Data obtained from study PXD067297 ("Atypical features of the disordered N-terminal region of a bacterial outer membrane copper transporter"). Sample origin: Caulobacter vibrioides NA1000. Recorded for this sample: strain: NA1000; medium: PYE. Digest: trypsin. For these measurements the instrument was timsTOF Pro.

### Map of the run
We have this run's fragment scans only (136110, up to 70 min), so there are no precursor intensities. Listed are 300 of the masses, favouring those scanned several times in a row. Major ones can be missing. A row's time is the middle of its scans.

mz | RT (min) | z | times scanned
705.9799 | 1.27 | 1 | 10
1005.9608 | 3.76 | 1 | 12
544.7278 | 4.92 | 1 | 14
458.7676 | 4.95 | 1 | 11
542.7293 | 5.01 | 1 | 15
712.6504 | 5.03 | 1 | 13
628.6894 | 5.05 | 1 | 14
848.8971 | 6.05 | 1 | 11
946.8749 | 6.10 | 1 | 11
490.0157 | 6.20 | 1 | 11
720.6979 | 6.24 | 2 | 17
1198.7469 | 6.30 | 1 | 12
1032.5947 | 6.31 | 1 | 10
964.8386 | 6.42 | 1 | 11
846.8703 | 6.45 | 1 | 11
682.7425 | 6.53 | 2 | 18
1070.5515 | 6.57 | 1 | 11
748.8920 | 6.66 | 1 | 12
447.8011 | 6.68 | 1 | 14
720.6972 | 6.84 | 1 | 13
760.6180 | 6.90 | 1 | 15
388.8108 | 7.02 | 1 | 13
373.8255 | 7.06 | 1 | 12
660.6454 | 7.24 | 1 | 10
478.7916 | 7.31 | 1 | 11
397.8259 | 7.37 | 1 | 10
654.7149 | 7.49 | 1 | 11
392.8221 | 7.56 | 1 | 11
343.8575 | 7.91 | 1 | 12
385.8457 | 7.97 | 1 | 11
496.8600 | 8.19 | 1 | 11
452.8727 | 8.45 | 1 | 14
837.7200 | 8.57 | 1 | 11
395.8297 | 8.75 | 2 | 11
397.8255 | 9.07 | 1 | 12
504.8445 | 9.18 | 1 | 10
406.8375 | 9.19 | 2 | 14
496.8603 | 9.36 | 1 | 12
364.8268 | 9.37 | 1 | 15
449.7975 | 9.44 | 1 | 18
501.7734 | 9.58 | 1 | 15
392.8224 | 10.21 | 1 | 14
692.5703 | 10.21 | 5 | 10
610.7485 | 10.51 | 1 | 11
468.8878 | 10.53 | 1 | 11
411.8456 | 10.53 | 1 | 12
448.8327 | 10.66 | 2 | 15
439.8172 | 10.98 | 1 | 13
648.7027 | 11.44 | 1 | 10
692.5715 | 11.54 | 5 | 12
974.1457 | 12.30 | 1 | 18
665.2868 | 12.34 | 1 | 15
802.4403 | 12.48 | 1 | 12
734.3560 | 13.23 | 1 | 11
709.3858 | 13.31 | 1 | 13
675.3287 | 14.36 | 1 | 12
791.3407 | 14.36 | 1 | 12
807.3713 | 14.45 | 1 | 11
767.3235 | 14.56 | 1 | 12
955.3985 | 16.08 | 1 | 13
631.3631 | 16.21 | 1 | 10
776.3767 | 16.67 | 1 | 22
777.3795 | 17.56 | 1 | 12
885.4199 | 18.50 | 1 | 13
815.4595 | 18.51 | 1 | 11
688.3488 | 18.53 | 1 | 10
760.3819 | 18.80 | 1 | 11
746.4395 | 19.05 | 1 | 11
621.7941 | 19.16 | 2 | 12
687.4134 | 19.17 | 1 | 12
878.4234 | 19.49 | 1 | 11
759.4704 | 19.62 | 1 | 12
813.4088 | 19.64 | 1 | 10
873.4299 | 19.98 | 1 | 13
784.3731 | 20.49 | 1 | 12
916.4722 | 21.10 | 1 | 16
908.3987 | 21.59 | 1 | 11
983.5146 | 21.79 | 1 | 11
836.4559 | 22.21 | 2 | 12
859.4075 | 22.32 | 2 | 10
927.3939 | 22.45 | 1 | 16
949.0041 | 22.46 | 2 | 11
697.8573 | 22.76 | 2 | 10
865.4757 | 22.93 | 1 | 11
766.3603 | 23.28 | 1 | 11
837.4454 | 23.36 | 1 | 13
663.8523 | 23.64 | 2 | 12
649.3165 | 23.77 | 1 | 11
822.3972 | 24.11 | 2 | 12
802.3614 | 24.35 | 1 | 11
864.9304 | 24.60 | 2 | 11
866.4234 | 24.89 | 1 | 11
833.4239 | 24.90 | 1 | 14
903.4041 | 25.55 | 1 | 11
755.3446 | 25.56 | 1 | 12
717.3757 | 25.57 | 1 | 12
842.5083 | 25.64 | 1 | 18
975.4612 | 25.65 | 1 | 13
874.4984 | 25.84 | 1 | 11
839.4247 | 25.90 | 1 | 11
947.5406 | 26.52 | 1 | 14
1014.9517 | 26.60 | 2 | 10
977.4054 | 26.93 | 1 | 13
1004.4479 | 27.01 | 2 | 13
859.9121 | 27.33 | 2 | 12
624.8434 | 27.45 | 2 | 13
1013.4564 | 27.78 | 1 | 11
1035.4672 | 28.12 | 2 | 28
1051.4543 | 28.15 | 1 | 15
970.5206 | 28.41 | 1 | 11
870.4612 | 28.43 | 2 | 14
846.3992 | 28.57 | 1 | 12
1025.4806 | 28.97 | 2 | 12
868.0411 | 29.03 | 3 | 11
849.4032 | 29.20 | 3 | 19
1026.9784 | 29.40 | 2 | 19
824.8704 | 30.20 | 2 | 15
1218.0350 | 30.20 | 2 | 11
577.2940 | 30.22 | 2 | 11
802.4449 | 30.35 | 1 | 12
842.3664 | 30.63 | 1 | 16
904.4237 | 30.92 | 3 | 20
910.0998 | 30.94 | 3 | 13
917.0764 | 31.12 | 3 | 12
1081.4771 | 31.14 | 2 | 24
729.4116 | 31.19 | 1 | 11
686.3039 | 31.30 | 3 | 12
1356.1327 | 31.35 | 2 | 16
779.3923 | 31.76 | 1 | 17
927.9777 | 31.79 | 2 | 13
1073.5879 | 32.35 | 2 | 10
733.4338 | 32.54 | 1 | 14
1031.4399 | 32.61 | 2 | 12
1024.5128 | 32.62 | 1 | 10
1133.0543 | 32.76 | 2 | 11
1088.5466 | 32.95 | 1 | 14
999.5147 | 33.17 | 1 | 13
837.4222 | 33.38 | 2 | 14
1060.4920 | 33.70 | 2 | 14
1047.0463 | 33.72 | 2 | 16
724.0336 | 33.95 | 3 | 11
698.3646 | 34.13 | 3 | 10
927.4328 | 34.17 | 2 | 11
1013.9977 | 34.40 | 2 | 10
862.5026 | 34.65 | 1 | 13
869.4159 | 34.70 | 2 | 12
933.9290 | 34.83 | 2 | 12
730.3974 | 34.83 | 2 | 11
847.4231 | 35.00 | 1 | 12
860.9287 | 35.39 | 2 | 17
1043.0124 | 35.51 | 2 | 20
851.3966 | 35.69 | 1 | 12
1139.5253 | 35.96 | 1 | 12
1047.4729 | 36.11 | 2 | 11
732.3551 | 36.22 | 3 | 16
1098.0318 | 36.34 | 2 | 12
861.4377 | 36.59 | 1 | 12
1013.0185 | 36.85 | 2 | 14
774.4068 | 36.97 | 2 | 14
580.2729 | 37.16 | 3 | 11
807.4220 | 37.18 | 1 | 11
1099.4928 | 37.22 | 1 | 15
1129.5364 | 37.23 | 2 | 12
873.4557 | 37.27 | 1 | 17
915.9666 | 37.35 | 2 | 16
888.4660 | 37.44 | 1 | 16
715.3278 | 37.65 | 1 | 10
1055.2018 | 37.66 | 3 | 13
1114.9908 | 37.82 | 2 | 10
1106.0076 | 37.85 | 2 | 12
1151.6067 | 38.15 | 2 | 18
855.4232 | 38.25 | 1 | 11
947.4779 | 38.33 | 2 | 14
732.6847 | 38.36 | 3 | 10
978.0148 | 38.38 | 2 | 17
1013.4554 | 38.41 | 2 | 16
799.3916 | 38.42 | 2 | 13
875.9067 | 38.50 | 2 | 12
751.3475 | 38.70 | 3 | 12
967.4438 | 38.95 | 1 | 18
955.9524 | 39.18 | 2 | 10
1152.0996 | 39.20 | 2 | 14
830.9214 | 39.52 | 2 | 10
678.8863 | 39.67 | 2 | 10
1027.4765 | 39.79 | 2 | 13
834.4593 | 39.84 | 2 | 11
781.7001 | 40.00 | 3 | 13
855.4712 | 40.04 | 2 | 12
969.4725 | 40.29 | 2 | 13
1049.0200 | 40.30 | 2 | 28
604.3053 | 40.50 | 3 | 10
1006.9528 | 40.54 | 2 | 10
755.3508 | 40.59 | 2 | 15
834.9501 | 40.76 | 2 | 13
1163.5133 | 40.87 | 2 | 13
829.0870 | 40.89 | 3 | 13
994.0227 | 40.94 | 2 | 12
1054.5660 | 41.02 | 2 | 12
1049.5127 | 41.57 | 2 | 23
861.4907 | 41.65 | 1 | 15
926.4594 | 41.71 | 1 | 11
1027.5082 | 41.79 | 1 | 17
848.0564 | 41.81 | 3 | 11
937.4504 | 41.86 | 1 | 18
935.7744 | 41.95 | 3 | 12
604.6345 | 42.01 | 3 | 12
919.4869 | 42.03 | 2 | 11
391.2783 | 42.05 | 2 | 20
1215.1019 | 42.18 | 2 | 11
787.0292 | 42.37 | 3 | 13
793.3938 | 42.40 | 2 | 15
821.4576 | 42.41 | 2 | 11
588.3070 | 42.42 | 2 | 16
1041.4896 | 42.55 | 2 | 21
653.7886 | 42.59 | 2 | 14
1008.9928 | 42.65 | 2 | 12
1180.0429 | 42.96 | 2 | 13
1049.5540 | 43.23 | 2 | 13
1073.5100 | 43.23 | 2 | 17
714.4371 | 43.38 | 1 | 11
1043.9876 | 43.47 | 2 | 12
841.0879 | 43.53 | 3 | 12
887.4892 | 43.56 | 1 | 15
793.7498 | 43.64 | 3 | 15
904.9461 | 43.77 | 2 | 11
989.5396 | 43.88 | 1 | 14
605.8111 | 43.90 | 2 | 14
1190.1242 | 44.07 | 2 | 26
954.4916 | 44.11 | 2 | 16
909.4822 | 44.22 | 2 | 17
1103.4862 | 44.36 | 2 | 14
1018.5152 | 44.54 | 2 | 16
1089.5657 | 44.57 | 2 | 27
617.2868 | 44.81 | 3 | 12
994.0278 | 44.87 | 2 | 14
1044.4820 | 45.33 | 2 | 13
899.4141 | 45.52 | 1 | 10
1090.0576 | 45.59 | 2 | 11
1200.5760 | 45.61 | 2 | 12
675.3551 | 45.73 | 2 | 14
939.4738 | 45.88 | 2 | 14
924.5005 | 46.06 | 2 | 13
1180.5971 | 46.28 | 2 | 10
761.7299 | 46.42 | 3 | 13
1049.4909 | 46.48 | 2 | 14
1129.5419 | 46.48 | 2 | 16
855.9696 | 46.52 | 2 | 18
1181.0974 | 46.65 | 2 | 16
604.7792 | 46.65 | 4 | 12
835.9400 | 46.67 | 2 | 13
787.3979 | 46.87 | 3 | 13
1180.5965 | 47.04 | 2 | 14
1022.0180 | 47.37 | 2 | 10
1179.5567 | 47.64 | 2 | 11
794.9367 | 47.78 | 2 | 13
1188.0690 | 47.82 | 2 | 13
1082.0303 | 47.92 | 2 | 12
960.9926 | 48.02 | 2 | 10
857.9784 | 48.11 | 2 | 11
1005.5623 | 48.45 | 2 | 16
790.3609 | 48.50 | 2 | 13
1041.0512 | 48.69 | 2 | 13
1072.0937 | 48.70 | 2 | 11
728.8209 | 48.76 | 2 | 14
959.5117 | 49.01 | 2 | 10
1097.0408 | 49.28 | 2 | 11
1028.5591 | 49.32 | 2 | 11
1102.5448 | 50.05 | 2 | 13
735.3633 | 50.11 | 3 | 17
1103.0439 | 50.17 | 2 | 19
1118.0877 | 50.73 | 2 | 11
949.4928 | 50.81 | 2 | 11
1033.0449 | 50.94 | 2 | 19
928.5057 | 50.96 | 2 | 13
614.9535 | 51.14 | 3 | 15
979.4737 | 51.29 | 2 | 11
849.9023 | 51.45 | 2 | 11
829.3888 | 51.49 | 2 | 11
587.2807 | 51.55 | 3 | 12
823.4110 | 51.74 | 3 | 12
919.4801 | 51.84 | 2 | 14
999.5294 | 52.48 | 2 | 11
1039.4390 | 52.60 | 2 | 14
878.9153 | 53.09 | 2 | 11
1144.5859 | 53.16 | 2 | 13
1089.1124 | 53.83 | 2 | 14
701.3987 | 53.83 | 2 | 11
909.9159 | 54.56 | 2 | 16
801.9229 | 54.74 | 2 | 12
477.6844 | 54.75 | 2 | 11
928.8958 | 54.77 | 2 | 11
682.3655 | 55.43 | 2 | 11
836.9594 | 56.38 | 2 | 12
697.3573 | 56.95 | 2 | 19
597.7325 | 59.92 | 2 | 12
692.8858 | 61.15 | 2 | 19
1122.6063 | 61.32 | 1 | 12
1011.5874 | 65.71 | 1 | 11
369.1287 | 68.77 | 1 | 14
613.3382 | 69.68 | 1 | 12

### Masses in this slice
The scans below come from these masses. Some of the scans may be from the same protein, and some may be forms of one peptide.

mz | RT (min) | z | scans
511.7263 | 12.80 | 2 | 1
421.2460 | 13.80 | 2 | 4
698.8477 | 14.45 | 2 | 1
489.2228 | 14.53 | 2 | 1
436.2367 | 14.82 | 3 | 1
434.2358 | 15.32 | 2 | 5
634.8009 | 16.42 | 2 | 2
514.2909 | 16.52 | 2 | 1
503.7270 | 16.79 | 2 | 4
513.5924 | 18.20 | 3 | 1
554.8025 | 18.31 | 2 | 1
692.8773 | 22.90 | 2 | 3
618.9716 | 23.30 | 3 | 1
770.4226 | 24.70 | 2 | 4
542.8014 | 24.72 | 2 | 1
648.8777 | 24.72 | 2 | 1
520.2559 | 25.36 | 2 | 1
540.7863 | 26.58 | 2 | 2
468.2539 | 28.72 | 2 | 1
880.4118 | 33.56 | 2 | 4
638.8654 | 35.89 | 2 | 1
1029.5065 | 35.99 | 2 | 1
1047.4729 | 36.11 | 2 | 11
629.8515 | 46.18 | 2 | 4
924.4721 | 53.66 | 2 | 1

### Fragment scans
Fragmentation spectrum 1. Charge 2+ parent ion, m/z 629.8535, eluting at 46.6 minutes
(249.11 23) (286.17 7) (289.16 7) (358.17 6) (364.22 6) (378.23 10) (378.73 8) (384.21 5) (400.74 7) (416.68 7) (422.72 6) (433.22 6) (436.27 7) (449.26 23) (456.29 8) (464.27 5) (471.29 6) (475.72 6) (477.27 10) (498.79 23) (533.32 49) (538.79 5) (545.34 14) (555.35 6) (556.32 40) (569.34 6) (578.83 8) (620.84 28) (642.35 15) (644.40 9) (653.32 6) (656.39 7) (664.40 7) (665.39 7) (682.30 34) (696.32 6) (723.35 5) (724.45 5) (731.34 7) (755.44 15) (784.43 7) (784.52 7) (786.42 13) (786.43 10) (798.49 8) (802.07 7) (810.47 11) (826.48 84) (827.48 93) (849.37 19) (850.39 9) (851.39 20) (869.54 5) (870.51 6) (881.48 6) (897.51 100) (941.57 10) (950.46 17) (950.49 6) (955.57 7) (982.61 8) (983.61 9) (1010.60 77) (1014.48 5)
Matches:
1. RLGLSDLAALTE | confident, 99%
Labelled peaks:
249.11 y2
286.17 int(ALT)
378.23 b7 2+
433.22 y4
449.26 b9 2+
556.32 b11 2+
620.84 precursor-H2O 2+
642.35 b6
755.44 b7
826.48 b8
897.51 b9
1010.60 b10

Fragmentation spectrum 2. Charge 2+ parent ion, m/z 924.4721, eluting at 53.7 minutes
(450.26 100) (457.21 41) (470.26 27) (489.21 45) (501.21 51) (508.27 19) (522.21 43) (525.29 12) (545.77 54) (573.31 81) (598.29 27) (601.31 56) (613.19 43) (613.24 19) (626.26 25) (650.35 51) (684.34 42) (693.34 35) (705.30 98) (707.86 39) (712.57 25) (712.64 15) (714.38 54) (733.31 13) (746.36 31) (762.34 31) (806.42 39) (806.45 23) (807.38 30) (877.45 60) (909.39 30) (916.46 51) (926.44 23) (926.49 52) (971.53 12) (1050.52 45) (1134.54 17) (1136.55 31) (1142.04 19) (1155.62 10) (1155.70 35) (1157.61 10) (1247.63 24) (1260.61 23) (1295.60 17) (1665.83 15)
Matches:
1. ALMGEVIEQALNETTTK | probable, 90%
Labelled peaks:
450.26 y4
470.26 int(VIEQ)
573.31 a6
601.31 b6
693.34 y6
714.38 b7
806.42 y7
877.45 y8
1134.54 y10
1155.62 b11
1247.63 y11

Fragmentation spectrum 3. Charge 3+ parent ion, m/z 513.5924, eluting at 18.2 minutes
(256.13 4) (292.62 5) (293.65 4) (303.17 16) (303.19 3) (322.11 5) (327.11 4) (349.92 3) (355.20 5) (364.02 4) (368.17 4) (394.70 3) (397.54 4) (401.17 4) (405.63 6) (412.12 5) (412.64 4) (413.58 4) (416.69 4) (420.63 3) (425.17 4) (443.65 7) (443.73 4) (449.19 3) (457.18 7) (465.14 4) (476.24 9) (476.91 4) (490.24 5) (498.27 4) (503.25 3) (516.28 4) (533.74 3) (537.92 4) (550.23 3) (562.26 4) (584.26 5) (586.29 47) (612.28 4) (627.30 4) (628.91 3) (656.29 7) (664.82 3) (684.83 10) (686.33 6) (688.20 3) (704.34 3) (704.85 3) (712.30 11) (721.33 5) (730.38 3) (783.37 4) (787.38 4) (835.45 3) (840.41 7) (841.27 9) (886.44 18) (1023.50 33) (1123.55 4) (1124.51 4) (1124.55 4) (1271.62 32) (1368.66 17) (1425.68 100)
Matches:
1. IGPTFHGDKPADQR | confident, 99%
Labelled peaks:
256.13 int(GPT)
293.65 y5 2+
303.17 y2
401.17 y3-NH3
443.73 y8 2+
498.27 b5-H2O
503.25 y9-H2O 2+
516.28 b5
586.29 y5
627.30 y11-H2O 2+
684.83 y12 2+
704.34 y13-H2O 2+
704.85 y13-NH3 2+
886.44 y8
1023.50 y9
1271.62 y11
1368.66 y12
1425.68 y13

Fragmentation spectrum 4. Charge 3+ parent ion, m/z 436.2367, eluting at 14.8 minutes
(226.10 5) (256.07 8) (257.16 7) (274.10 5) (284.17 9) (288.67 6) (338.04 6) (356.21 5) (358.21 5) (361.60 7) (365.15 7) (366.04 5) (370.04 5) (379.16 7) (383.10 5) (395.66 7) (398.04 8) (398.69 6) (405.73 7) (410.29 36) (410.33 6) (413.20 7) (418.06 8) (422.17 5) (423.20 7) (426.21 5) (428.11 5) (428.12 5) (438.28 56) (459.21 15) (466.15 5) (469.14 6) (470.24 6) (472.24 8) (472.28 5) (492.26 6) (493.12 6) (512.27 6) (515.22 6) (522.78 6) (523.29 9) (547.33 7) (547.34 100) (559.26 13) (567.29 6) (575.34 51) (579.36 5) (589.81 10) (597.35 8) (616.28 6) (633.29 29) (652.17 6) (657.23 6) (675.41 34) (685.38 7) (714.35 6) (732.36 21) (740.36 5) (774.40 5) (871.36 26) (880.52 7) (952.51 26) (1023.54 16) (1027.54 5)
Matches:
1. ARPLHVYDAHK | confident, 99%
Labelled peaks:
284.17 y2
410.29 a4
426.21 y7-H2O 2+
438.28 b4
470.24 y4
512.27 b9 2+
515.22 int(HVYD)
547.34 a5
575.34 b5
616.28 y5-NH3
633.29 y5
714.35 y6-H2O
732.36 y6
952.51 b8
1023.54 b9

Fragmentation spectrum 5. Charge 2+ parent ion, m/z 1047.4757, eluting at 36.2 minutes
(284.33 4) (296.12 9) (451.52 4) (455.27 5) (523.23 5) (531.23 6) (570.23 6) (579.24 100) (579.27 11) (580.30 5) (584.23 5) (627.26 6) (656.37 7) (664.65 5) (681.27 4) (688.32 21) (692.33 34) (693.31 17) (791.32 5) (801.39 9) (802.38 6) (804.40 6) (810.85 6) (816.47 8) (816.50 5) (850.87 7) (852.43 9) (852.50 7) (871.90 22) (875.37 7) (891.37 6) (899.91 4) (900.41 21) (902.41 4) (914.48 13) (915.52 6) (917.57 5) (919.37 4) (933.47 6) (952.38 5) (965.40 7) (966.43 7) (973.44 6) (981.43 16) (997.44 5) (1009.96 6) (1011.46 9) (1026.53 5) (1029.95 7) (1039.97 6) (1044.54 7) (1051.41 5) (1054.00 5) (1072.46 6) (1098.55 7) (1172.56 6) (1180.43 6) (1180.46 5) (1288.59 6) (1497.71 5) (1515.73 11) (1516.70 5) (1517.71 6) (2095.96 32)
Matches:
1. EVSKDELLEEDDLPEGYGG | confident, 99%
Labelled peaks:
296.12 y3
579.24 y6
688.32 b6
692.33 y7
693.31 b12-NH3 2+
801.39 b7
899.91 b16 2+
914.48 b8
981.43 b17 2+
1009.96 b18 2+
1051.41 y10
1172.56 b10
1180.46 y11
1497.71 b13-H2O
1515.73 b13

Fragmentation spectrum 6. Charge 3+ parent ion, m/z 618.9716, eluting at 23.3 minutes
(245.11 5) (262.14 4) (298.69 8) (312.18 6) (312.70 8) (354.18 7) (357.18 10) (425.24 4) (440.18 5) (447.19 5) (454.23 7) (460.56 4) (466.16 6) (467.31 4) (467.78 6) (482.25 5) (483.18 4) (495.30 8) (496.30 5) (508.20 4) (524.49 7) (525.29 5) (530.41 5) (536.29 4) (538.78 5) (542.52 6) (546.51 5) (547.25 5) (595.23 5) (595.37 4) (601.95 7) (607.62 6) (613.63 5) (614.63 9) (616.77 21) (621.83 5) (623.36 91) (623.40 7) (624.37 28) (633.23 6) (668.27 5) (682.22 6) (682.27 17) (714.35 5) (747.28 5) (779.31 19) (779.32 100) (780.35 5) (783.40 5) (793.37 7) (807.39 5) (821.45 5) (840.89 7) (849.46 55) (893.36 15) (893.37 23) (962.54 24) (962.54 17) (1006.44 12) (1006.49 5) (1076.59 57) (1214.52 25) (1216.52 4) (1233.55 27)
Matches:
1. LRPAGQPELNPSSDMDK | confident, 99%
Labelled peaks:
245.11 y2-NH3
262.14 y2
312.18 b6 2+
354.18 int(PAGQ)
425.24 b8 2+
447.19 y8 2+
454.23 int(PELN)
467.31 a5
495.30 b5
508.20 y4
595.23 y5
595.37 a6
616.77 y11 2+
621.83 b12-H2O 2+
623.36 b6
682.27 y6
779.32 y7
793.37 y15 2+
821.45 a8
849.46 b8
893.36 y8
962.54 b9
1006.44 y9
1076.59 b10
1214.52 y11-H2O

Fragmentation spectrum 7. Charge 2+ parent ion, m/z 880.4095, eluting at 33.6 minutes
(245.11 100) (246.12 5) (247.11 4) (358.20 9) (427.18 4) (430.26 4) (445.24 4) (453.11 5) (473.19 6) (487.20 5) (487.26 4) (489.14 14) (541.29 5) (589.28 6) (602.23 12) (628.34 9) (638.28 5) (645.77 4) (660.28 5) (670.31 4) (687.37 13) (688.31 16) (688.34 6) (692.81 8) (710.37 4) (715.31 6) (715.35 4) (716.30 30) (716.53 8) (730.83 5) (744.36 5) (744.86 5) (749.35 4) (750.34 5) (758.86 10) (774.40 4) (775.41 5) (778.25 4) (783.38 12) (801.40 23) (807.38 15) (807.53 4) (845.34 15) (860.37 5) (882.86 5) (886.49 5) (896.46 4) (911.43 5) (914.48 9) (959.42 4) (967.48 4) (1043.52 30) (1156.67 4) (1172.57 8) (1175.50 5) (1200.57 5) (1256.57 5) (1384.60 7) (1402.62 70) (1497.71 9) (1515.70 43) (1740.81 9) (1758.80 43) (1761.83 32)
Against scan 5, the neutral mass is about 334.13 Da lighter. Shared peaks include scan 5's b6, b7, b8, b10 and b13. Moved by the same mass: that scan's y6 to 245.11 (y2 here), y7 to 358.20 (y3 here).
Matches:
1. EVSKDELLEEDDLPE | confident, 99%
Labelled peaks:
245.11 y2
358.20 y3
473.19 int(EDDL)
487.20 int(LEED)
489.14 int(EEDD)
670.31 b6-H2O
688.31 b6
692.81 b12-H2O 2+
749.35 b13-H2O 2+
783.38 b7-H2O
801.40 b7
807.38 y14-NH3 2+
886.49 a8
896.46 b8-H2O
914.48 b8
959.42 y8
1043.52 b9
1172.57 b10
1384.60 b12-H2O
1402.62 b12
1497.71 b13-H2O
1515.70 b13

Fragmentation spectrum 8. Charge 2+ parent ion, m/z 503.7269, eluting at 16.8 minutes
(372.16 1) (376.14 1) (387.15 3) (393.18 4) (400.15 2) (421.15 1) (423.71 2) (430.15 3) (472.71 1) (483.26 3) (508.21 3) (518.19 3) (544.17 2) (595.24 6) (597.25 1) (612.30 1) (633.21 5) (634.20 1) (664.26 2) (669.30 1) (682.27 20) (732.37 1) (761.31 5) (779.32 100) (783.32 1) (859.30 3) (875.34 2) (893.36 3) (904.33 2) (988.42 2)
Compared with scan 6, this peptide measures about 848.45 Da lighter. Recurring here: that scan's y4, y5, y6, y7 and y8.
Matches:
1. LNPSSDMDK | confident, 99%
Labelled peaks:
387.15 int(PSSD)
393.18 y3
508.21 y4
518.19 int(PSSDM)
595.24 y5
597.25 b6-NH3
633.21 int(PSSDMD)
664.26 y6-H2O
682.27 y6
761.31 y7-H2O
779.32 y7
875.34 y8-H2O
893.36 y8

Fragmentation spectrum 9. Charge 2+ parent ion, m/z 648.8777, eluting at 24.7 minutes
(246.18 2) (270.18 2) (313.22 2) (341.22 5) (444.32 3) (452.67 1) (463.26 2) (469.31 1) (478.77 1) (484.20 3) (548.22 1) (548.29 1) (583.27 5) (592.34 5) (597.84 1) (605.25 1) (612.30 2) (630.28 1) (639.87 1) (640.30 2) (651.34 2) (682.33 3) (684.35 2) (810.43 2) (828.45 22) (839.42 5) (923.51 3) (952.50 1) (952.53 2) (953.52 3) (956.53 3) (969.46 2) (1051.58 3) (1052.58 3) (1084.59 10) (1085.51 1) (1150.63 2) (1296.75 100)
Matches:
1. LVGAKPGDDVVVK | confident, 99%
Labelled peaks:
246.18 y2
270.18 b3
313.22 a4
341.22 b4
444.32 y4
469.31 b5
478.77 y9 2+
484.20 int(PGDDV)
583.27 int(PGDDVV)
592.34 y12 2+
639.87 precursor-H2O 2+
810.43 y8-H2O
828.45 y8
952.50 b10
956.53 y9
1051.58 b11
1052.58 b11 13C
1084.59 y11
1150.63 b12
1296.75 precursor

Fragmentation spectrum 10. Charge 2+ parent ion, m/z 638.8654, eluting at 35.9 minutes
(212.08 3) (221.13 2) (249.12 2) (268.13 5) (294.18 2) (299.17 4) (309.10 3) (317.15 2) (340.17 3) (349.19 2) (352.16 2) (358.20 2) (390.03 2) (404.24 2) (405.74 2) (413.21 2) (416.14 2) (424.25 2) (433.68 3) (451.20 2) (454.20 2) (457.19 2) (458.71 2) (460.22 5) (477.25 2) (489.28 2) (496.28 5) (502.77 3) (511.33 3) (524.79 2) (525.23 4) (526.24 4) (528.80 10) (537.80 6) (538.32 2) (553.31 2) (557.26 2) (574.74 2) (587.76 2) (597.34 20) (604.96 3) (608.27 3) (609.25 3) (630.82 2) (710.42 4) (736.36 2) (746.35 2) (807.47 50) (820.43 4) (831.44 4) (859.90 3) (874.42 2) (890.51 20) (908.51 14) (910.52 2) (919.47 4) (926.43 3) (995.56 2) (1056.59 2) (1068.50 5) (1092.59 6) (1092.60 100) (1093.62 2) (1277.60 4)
Matches:
1. ALPSTPLPEVPR | confident, 99%
Labelled peaks:
404.24 y7 2+
489.28 y9-H2O 2+
496.28 int(PSTPL)
537.80 y10-H2O 2+
597.34 y5
710.42 y6
807.47 y7
890.51 y8-H2O
908.51 y8
995.56 y9
1092.60 y10

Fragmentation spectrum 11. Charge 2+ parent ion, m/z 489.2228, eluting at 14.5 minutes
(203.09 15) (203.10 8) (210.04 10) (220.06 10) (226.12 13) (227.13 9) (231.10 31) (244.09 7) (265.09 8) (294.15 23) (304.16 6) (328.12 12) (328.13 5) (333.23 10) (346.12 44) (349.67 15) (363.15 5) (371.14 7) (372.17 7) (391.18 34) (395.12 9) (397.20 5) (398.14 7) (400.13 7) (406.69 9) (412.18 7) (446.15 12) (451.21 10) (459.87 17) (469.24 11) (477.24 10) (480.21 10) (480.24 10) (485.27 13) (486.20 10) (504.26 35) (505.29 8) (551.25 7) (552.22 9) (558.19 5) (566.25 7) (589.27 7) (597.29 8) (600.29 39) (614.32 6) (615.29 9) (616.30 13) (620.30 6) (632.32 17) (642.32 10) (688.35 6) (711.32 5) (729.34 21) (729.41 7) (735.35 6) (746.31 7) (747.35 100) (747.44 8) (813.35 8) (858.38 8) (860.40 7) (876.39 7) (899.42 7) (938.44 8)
Matches:
1. TEDQLKDE | confident, 99%
Labelled peaks:
203.10 a2
231.10 b2
244.09 int(DQ)
328.12 b3-H2O
346.12 b3
349.67 b6-NH3 2+
391.18 y3
406.69 b7-H2O 2+
480.21 precursor-H2O 2+
485.27 int(DQLK)
504.26 y4
614.32 y5-H2O
615.29 y5-NH3
632.32 y5
729.34 y6-H2O
747.35 y6
813.35 b7-NH3
858.38 y7-H2O
876.39 y7

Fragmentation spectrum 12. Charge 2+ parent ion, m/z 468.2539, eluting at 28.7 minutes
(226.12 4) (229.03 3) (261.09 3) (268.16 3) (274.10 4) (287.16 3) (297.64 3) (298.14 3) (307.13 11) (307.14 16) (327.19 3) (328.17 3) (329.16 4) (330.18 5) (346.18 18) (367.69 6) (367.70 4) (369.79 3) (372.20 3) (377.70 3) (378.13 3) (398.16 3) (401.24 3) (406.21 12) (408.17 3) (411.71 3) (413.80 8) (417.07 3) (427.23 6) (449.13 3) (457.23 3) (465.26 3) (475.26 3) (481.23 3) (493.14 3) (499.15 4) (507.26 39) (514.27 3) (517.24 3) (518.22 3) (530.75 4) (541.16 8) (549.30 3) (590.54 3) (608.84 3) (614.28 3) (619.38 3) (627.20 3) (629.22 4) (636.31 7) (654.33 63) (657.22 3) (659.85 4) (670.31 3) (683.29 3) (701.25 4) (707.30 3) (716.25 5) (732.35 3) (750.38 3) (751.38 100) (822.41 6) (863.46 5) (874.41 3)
Matches:
1. LAPFTVC[Carbamidomethyl]K | confident, 99%
Labelled peaks:
307.14 y2
346.18 int(PFT)
406.21 y3
411.71 y7 2+
507.26 y4
636.31 y5-H2O
654.33 y5
751.38 y6
822.41 y7

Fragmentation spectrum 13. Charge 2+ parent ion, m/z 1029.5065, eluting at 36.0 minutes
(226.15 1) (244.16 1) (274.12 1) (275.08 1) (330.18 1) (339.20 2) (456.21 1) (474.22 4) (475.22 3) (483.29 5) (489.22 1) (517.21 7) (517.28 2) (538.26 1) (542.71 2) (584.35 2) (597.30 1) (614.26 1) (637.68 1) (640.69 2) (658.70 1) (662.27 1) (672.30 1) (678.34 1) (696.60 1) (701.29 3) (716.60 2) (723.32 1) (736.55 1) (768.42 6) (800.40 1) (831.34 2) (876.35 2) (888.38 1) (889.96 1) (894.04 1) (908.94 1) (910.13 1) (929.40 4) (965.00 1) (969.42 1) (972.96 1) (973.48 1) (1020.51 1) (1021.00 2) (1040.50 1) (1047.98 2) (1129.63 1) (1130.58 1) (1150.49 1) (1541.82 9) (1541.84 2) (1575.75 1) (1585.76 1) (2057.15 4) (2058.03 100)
Matches:
1. LC[Carbamidomethyl]GGEPSEVVYVGEVPAAPK | probable, 85%
Labelled peaks:
274.12 b2
339.20 int(VPAA)
483.29 y5
517.21 b5
614.26 b6
701.29 b7
768.42 y8
929.40 b9
972.96 y19 2+
1020.51 precursor-H2O 2+
1021.00 precursor-NH3 2+
1129.63 y11
1541.82 y15
1575.75 b15
2058.03 precursor

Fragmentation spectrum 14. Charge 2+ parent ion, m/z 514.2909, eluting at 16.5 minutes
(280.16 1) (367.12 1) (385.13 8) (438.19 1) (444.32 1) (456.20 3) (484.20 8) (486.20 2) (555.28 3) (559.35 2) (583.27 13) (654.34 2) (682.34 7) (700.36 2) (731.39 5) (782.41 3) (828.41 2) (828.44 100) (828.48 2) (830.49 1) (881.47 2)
Relative to scan 9, the neutral mass is about 269.17 Da lighter. Shared peaks include that scan's y4 and y8. Shifted by that mass: scan 9's b11 to 782.41 (b8 here), b12 to 881.47 (b9 here).
Matches:
1. AKPGDDVVVK | confident, 99%
Labelled peaks:
280.16 b3-NH3
385.13 int(PGDD)
444.32 y4
484.20 int(PGDDV)
559.35 y5
583.27 int(PGDDVV)
731.39 y7
782.41 b8
828.44 y8
881.47 b9

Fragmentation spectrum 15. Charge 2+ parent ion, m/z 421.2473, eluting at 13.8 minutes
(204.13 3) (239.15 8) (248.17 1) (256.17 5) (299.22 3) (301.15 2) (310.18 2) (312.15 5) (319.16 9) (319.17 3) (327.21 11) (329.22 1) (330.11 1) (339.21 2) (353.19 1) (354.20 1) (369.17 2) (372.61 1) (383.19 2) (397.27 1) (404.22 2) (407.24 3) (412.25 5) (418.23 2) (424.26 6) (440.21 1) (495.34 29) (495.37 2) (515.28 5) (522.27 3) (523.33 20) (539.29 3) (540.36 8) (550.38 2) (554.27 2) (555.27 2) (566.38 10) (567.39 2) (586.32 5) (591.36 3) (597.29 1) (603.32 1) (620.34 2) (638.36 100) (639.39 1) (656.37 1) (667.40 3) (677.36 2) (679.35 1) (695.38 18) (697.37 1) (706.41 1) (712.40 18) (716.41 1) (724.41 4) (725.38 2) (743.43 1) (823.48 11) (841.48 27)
Matches:
1. VRAPVDGK | confident, 99%
Labelled peaks:
204.13 y2
239.15 b2-NH3
256.17 b2
299.22 a3
301.15 y3-H2O
310.18 b3-NH3
312.15 int(PVD)
319.16 y3
327.21 b3
369.17 int(PVDG)
383.19 int(APVD)
407.24 b4-NH3
412.25 precursor-H2O 2+
418.23 y4
424.26 b4
495.34 a5
515.28 y5
523.33 b5
586.32 y6
620.34 b6-H2O
638.36 b6
677.36 b7-H2O
695.38 b7
724.41 y7-H2O
725.38 y7-NH3
841.48 precursor

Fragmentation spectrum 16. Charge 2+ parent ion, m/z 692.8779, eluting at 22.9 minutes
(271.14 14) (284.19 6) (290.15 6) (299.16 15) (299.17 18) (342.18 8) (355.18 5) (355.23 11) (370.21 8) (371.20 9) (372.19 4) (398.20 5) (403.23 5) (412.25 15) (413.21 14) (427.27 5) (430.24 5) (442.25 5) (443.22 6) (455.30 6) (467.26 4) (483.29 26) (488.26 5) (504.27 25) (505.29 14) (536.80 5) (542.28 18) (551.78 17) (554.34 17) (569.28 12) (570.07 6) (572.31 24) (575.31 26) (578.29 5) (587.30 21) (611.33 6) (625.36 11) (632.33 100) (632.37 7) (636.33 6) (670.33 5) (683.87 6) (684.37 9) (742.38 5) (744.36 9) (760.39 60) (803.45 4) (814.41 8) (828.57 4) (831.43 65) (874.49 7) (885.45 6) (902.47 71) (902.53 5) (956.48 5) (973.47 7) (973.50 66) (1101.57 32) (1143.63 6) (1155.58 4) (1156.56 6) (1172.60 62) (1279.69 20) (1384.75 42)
Matches:
1. IVAQAAAQGATLDR | confident, 99%
Labelled peaks:
271.14 int(AQA)
284.19 b3
290.15 y2
299.17 int(VAQ)
342.18 int(AQAA)
370.21 int(VAQA)
372.19 y7-NH3 2+
403.23 y3
412.25 b4
443.22 y9-NH3 2+
455.30 a5
483.29 b5
504.27 y4
542.28 y11-H2O 2+
575.31 y5
578.29 y12-NH3 2+
625.36 b7
632.33 y6
683.87 precursor-H2O 2+
684.37 precursor-NH3 2+
742.38 y7-H2O
760.39 y7
831.43 y8
885.45 y9-NH3
902.47 y9
956.48 y10-NH3
973.50 y10
1101.57 y11
1155.58 y12-NH3
1172.60 y12
1384.75 precursor

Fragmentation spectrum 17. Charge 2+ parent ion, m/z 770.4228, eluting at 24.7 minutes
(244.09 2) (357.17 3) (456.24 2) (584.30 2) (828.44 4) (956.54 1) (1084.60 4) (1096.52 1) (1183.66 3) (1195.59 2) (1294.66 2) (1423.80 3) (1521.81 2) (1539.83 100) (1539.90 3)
Against scan 9, this peptide measures about 243.09 Da heavier. The peaks in common include that scan's y8, y9 and y11. Shifted by that mass: scan 9's b4 to 584.30 (b6 here), b10 to 1195.59 (b12 here), b11 to 1294.66 (b13 here).
Matches:
1. DQLVGAKPGDDVVVK | confident, 99%
Labelled peaks:
244.09 b2
357.17 b3
456.24 b4
584.30 b6
828.44 y8
956.54 y9
1084.60 y11
1096.52 b11
1183.66 y12
1195.59 b12
1294.66 b13
1539.83 precursor

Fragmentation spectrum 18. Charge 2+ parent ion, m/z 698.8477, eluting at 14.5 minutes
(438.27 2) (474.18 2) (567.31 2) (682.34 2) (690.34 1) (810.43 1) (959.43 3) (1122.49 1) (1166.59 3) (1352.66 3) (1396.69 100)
Matches:
1. TEDQLKDEYKK | probable, 90%
Labelled peaks:
438.27 y3
474.18 b4
567.31 y4
682.34 y5
690.34 precursor-NH3 2+
810.43 y6
959.43 b8
1122.49 b9
1166.59 y9
1396.69 precursor

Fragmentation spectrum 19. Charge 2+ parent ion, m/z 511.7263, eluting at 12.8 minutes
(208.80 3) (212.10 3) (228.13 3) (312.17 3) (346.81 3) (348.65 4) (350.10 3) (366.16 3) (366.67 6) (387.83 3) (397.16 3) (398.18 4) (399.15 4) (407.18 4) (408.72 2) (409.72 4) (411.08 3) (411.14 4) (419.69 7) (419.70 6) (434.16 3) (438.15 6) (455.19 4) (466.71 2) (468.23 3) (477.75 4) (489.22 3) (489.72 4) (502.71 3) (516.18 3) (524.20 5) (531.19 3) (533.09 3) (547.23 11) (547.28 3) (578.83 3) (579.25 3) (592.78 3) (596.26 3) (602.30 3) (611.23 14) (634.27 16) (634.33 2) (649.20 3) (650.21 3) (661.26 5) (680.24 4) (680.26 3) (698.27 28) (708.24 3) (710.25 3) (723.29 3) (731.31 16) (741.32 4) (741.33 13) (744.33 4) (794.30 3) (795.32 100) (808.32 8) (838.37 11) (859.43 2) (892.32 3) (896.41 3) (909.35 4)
Compared with scan 8, the neutral mass is about 16.00 Da heavier. Moved by the same mass: scan 8's y4 to 524.20, y5 to 611.23, y6 to 698.27, y7 to 795.32, y8 to 909.35.
Matches:
1. LNPSSDM[Oxidation]DK | confident, 99%
Labelled peaks:
228.13 b2
350.10 int(SDM[Oxidation])
455.19 y8 2+
524.20 y4
547.23 y5-CH4SO
596.26 b6-H2O
611.23 y5
634.27 y6-CH4SO
680.26 y6-H2O
698.27 y6
731.31 y7-CH4SO
795.32 y7
909.35 y8

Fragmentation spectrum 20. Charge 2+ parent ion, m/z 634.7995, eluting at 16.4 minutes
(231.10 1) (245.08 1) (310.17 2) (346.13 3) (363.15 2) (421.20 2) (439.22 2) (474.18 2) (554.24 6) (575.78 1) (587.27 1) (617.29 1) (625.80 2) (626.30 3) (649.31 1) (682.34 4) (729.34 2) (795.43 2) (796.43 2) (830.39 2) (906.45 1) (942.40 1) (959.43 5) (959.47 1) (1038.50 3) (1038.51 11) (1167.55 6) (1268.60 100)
Relative to scan 18, this peptide measures about 128.10 Da lighter. Recurring here: scan 18's b4 and b8. Shifted by that mass: that scan's y3 to 310.17 (y2 here), y4 to 439.22 (y3 here), y5 to 554.24 (y4 here), y6 to 682.34 (y5 here), y9 to 1038.51 (y8 here).
Matches:
1. TEDQLKDEYK | confident, 99%
Labelled peaks:
231.10 b2
310.17 y2
346.13 b3
421.20 y3-H2O
439.22 y3
474.18 b4
554.24 y4
575.78 y9-NH3 2+
587.27 b5
625.80 precursor-H2O 2+
626.30 precursor-NH3 2+
682.34 y5
795.43 y6
796.43 y6 13C
830.39 b7
906.45 y7-NH3
942.40 b8-NH3
959.43 b8
1038.51 y8
1167.55 y9
1268.60 precursor

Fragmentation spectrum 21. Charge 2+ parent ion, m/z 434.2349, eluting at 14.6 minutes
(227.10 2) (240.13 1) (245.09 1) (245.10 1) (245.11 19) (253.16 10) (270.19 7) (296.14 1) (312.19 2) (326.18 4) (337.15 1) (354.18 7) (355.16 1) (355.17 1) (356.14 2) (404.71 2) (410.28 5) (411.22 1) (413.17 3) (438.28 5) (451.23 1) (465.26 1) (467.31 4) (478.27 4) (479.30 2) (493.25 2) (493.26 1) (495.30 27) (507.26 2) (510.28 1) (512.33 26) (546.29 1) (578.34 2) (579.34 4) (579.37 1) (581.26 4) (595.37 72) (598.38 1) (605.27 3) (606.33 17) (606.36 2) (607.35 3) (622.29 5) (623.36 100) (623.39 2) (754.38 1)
Relative to scan 6, the neutral mass is about 987.44 Da lighter. Recurring here: scan 6's b5, b6 and b6 2+.
Matches:
1. LRPAGQPE | confident, 98%
Labelled peaks:
227.10 y2-H2O
245.11 y2
253.16 b2-NH3
270.19 b2
312.19 b6 2+
354.18 int(PAGQ)
355.16 y3-H2O
356.14 y3-NH3
410.28 a4
413.17 y4-NH3
438.28 b4
451.23 int(PAGQP)
467.31 a5
478.27 b5-NH3
495.30 b5
581.26 y6-NH3
595.37 a6
606.33 b6-NH3
623.36 b6
754.38 y7

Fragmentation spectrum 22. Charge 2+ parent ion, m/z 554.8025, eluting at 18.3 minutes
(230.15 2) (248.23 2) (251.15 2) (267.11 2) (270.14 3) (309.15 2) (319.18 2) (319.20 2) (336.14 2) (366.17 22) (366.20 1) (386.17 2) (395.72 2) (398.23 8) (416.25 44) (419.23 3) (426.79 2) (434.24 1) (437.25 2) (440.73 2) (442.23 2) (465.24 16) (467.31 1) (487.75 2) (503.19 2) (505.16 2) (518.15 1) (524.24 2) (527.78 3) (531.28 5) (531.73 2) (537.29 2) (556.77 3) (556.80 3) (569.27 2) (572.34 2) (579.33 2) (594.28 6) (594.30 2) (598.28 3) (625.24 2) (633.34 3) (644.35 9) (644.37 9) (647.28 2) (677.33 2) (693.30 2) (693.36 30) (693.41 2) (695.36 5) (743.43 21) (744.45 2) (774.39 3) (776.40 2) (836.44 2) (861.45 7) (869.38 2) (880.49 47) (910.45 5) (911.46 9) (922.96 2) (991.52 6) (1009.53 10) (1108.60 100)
Matches:
1. VEHVIDPATK | confident, 99%
Labelled peaks:
230.15 y2-H2O
319.20 y3
366.17 b3
395.72 b7 2+
416.25 y4
437.25 a4
465.24 b4
531.28 y5
644.37 y6
693.36 b6
743.43 y7
861.45 b8
880.49 y8
991.52 y9-H2O
1009.53 y9
1108.60 precursor

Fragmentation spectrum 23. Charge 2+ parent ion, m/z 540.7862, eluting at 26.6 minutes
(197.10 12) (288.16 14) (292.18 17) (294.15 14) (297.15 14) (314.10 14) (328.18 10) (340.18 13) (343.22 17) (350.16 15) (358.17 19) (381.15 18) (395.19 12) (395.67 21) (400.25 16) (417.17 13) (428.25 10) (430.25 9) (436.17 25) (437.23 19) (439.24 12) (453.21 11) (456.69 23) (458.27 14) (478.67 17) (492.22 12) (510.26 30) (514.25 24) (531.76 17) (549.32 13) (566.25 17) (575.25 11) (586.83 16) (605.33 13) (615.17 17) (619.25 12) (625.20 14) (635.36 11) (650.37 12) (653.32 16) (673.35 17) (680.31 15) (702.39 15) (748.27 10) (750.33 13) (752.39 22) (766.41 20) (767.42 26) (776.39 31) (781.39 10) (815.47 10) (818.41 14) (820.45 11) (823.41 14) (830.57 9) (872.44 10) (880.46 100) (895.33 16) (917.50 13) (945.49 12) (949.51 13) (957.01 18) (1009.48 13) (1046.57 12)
Matches:
1. VTNLISYDR | confident, 98%
Labelled peaks:
297.15 b3-H2O
428.25 b4
436.17 y3-NH3
453.21 y3
653.32 y5
766.41 y6
880.46 y7

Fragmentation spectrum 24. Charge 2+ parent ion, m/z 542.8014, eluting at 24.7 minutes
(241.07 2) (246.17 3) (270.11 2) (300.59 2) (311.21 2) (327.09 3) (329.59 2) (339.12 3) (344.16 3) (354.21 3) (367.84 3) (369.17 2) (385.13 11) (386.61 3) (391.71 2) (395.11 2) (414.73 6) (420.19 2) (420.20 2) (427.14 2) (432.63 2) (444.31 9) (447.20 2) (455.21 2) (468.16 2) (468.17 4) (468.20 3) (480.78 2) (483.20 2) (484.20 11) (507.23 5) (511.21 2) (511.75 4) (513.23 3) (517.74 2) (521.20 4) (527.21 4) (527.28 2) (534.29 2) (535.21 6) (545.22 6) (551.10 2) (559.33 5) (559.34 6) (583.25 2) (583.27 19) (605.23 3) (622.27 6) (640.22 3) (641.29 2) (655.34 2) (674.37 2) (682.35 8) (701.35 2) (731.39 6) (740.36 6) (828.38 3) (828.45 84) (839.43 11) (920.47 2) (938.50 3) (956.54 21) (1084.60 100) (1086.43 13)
Relative to scan 14, the neutral mass is about 57.02 Da heavier. The peaks in common include scan 14's y4, y5, y7 and y8. Moved by the same mass: that scan's b8 to 839.43 (b9 here), b9 to 938.50 (b10 here).
Matches:
1. GAKPGDDVVVK | confident, 99%
Labelled peaks:
270.11 int(PGD)
354.21 b4
385.13 int(PGDD)
414.73 y8 2+
444.31 y4
534.29 precursor-NH3 2+
559.34 y5
583.27 int(PGDDVV)
641.29 b7
674.37 y6
731.39 y7
740.36 b8
828.45 y8
839.43 b9
920.47 b10-H2O
938.50 b10
956.54 y9
1084.60 precursor

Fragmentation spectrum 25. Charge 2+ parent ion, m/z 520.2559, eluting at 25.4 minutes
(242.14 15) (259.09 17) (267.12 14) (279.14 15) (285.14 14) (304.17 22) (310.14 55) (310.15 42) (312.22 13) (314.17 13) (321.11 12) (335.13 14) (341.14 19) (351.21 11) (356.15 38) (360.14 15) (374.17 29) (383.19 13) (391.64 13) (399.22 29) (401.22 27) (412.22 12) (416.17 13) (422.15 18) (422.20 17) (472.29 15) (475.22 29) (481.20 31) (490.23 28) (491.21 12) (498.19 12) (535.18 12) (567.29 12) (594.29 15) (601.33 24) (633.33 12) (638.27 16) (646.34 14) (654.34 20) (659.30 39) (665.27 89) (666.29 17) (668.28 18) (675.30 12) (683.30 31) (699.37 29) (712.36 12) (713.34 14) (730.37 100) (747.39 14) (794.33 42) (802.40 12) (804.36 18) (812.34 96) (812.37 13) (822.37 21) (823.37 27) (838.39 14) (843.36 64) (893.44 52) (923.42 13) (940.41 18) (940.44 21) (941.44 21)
Matches:
1. VKFPEEYQ | confident, 99%
Labelled peaks:
310.14 y2
356.15 int(PEE)
374.17 int(FPE)
422.15 y3-NH3
472.29 b4
601.33 b5
665.27 y5
712.36 b6-H2O
730.37 b6
794.33 y6-H2O
812.34 y6
893.44 b7
940.44 y7
941.44 y7 13C

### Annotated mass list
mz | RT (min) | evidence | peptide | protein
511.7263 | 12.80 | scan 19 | LNPSSDM[Oxidation]DK | tig
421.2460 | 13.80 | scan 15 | VRAPVDGK | tig
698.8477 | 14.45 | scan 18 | TEDQLKDEYKK | tig
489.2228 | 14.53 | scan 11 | TEDQLKDE | tig
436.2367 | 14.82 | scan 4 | ARPLHVYDAHK | pheT
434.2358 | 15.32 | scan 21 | LRPAGQPE | tig
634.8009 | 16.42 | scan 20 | TEDQLKDEYK | tig
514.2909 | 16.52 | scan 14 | AKPGDDVVVK | tig
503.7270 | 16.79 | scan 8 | LNPSSDMDK | tig
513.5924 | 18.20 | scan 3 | IGPTFHGDKPADQR | pheT
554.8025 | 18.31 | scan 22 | VEHVIDPATK | pheT
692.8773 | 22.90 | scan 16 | IVAQAAAQGATLDR | Threo-3-hydroxyaspartate ammonia-lyase (A0A0H3CCI7)
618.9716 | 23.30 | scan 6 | LRPAGQPELNPSSDMDK | tig
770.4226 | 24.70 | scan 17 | DQLVGAKPGDDVVVK | tig
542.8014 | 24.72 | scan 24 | GAKPGDDVVVK | tig
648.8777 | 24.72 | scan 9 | LVGAKPGDDVVVK | tig
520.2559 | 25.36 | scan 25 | VKFPEEYQ | tig
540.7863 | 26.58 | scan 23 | VTNLISYDR | pheT
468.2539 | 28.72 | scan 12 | LAPFTVC[Carbamidomethyl]K | pheT
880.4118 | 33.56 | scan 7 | EVSKDELLEEDDLPE | tig
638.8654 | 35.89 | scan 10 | ALPSTPLPEVPR | pheT
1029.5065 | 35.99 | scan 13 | LC[Carbamidomethyl]GGEPSEVVYVGEVPAAPK | pheT
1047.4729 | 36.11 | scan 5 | EVSKDELLEEDDLPEGYGG | tig
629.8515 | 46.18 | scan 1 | RLGLSDLAALTE | tig
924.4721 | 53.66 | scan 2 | ALMGEVIEQALNETTTK | tig

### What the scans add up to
- Scans 1, 2, 5, 6, 7, 8, 9, 11, 14, 15, 17, 18, 19, 20, 21, 24 and 25: 16 peptides of Trigger factor (tig, B8GX17). These scans cover residues 61-77, 84-100, 208-230, 248-255, 263-274, 341-351 and 434-452 of its 452 residues.
- Scans 3, 4, 10, 12, 13, 22 and 23: 7 peptides of Phenylalanine--tRNA ligase beta subunit (pheT, Q9A9E5). These scans cover residues 32-49, 249-268, 387-406, 474-485 and 575-588 of its 799 residues.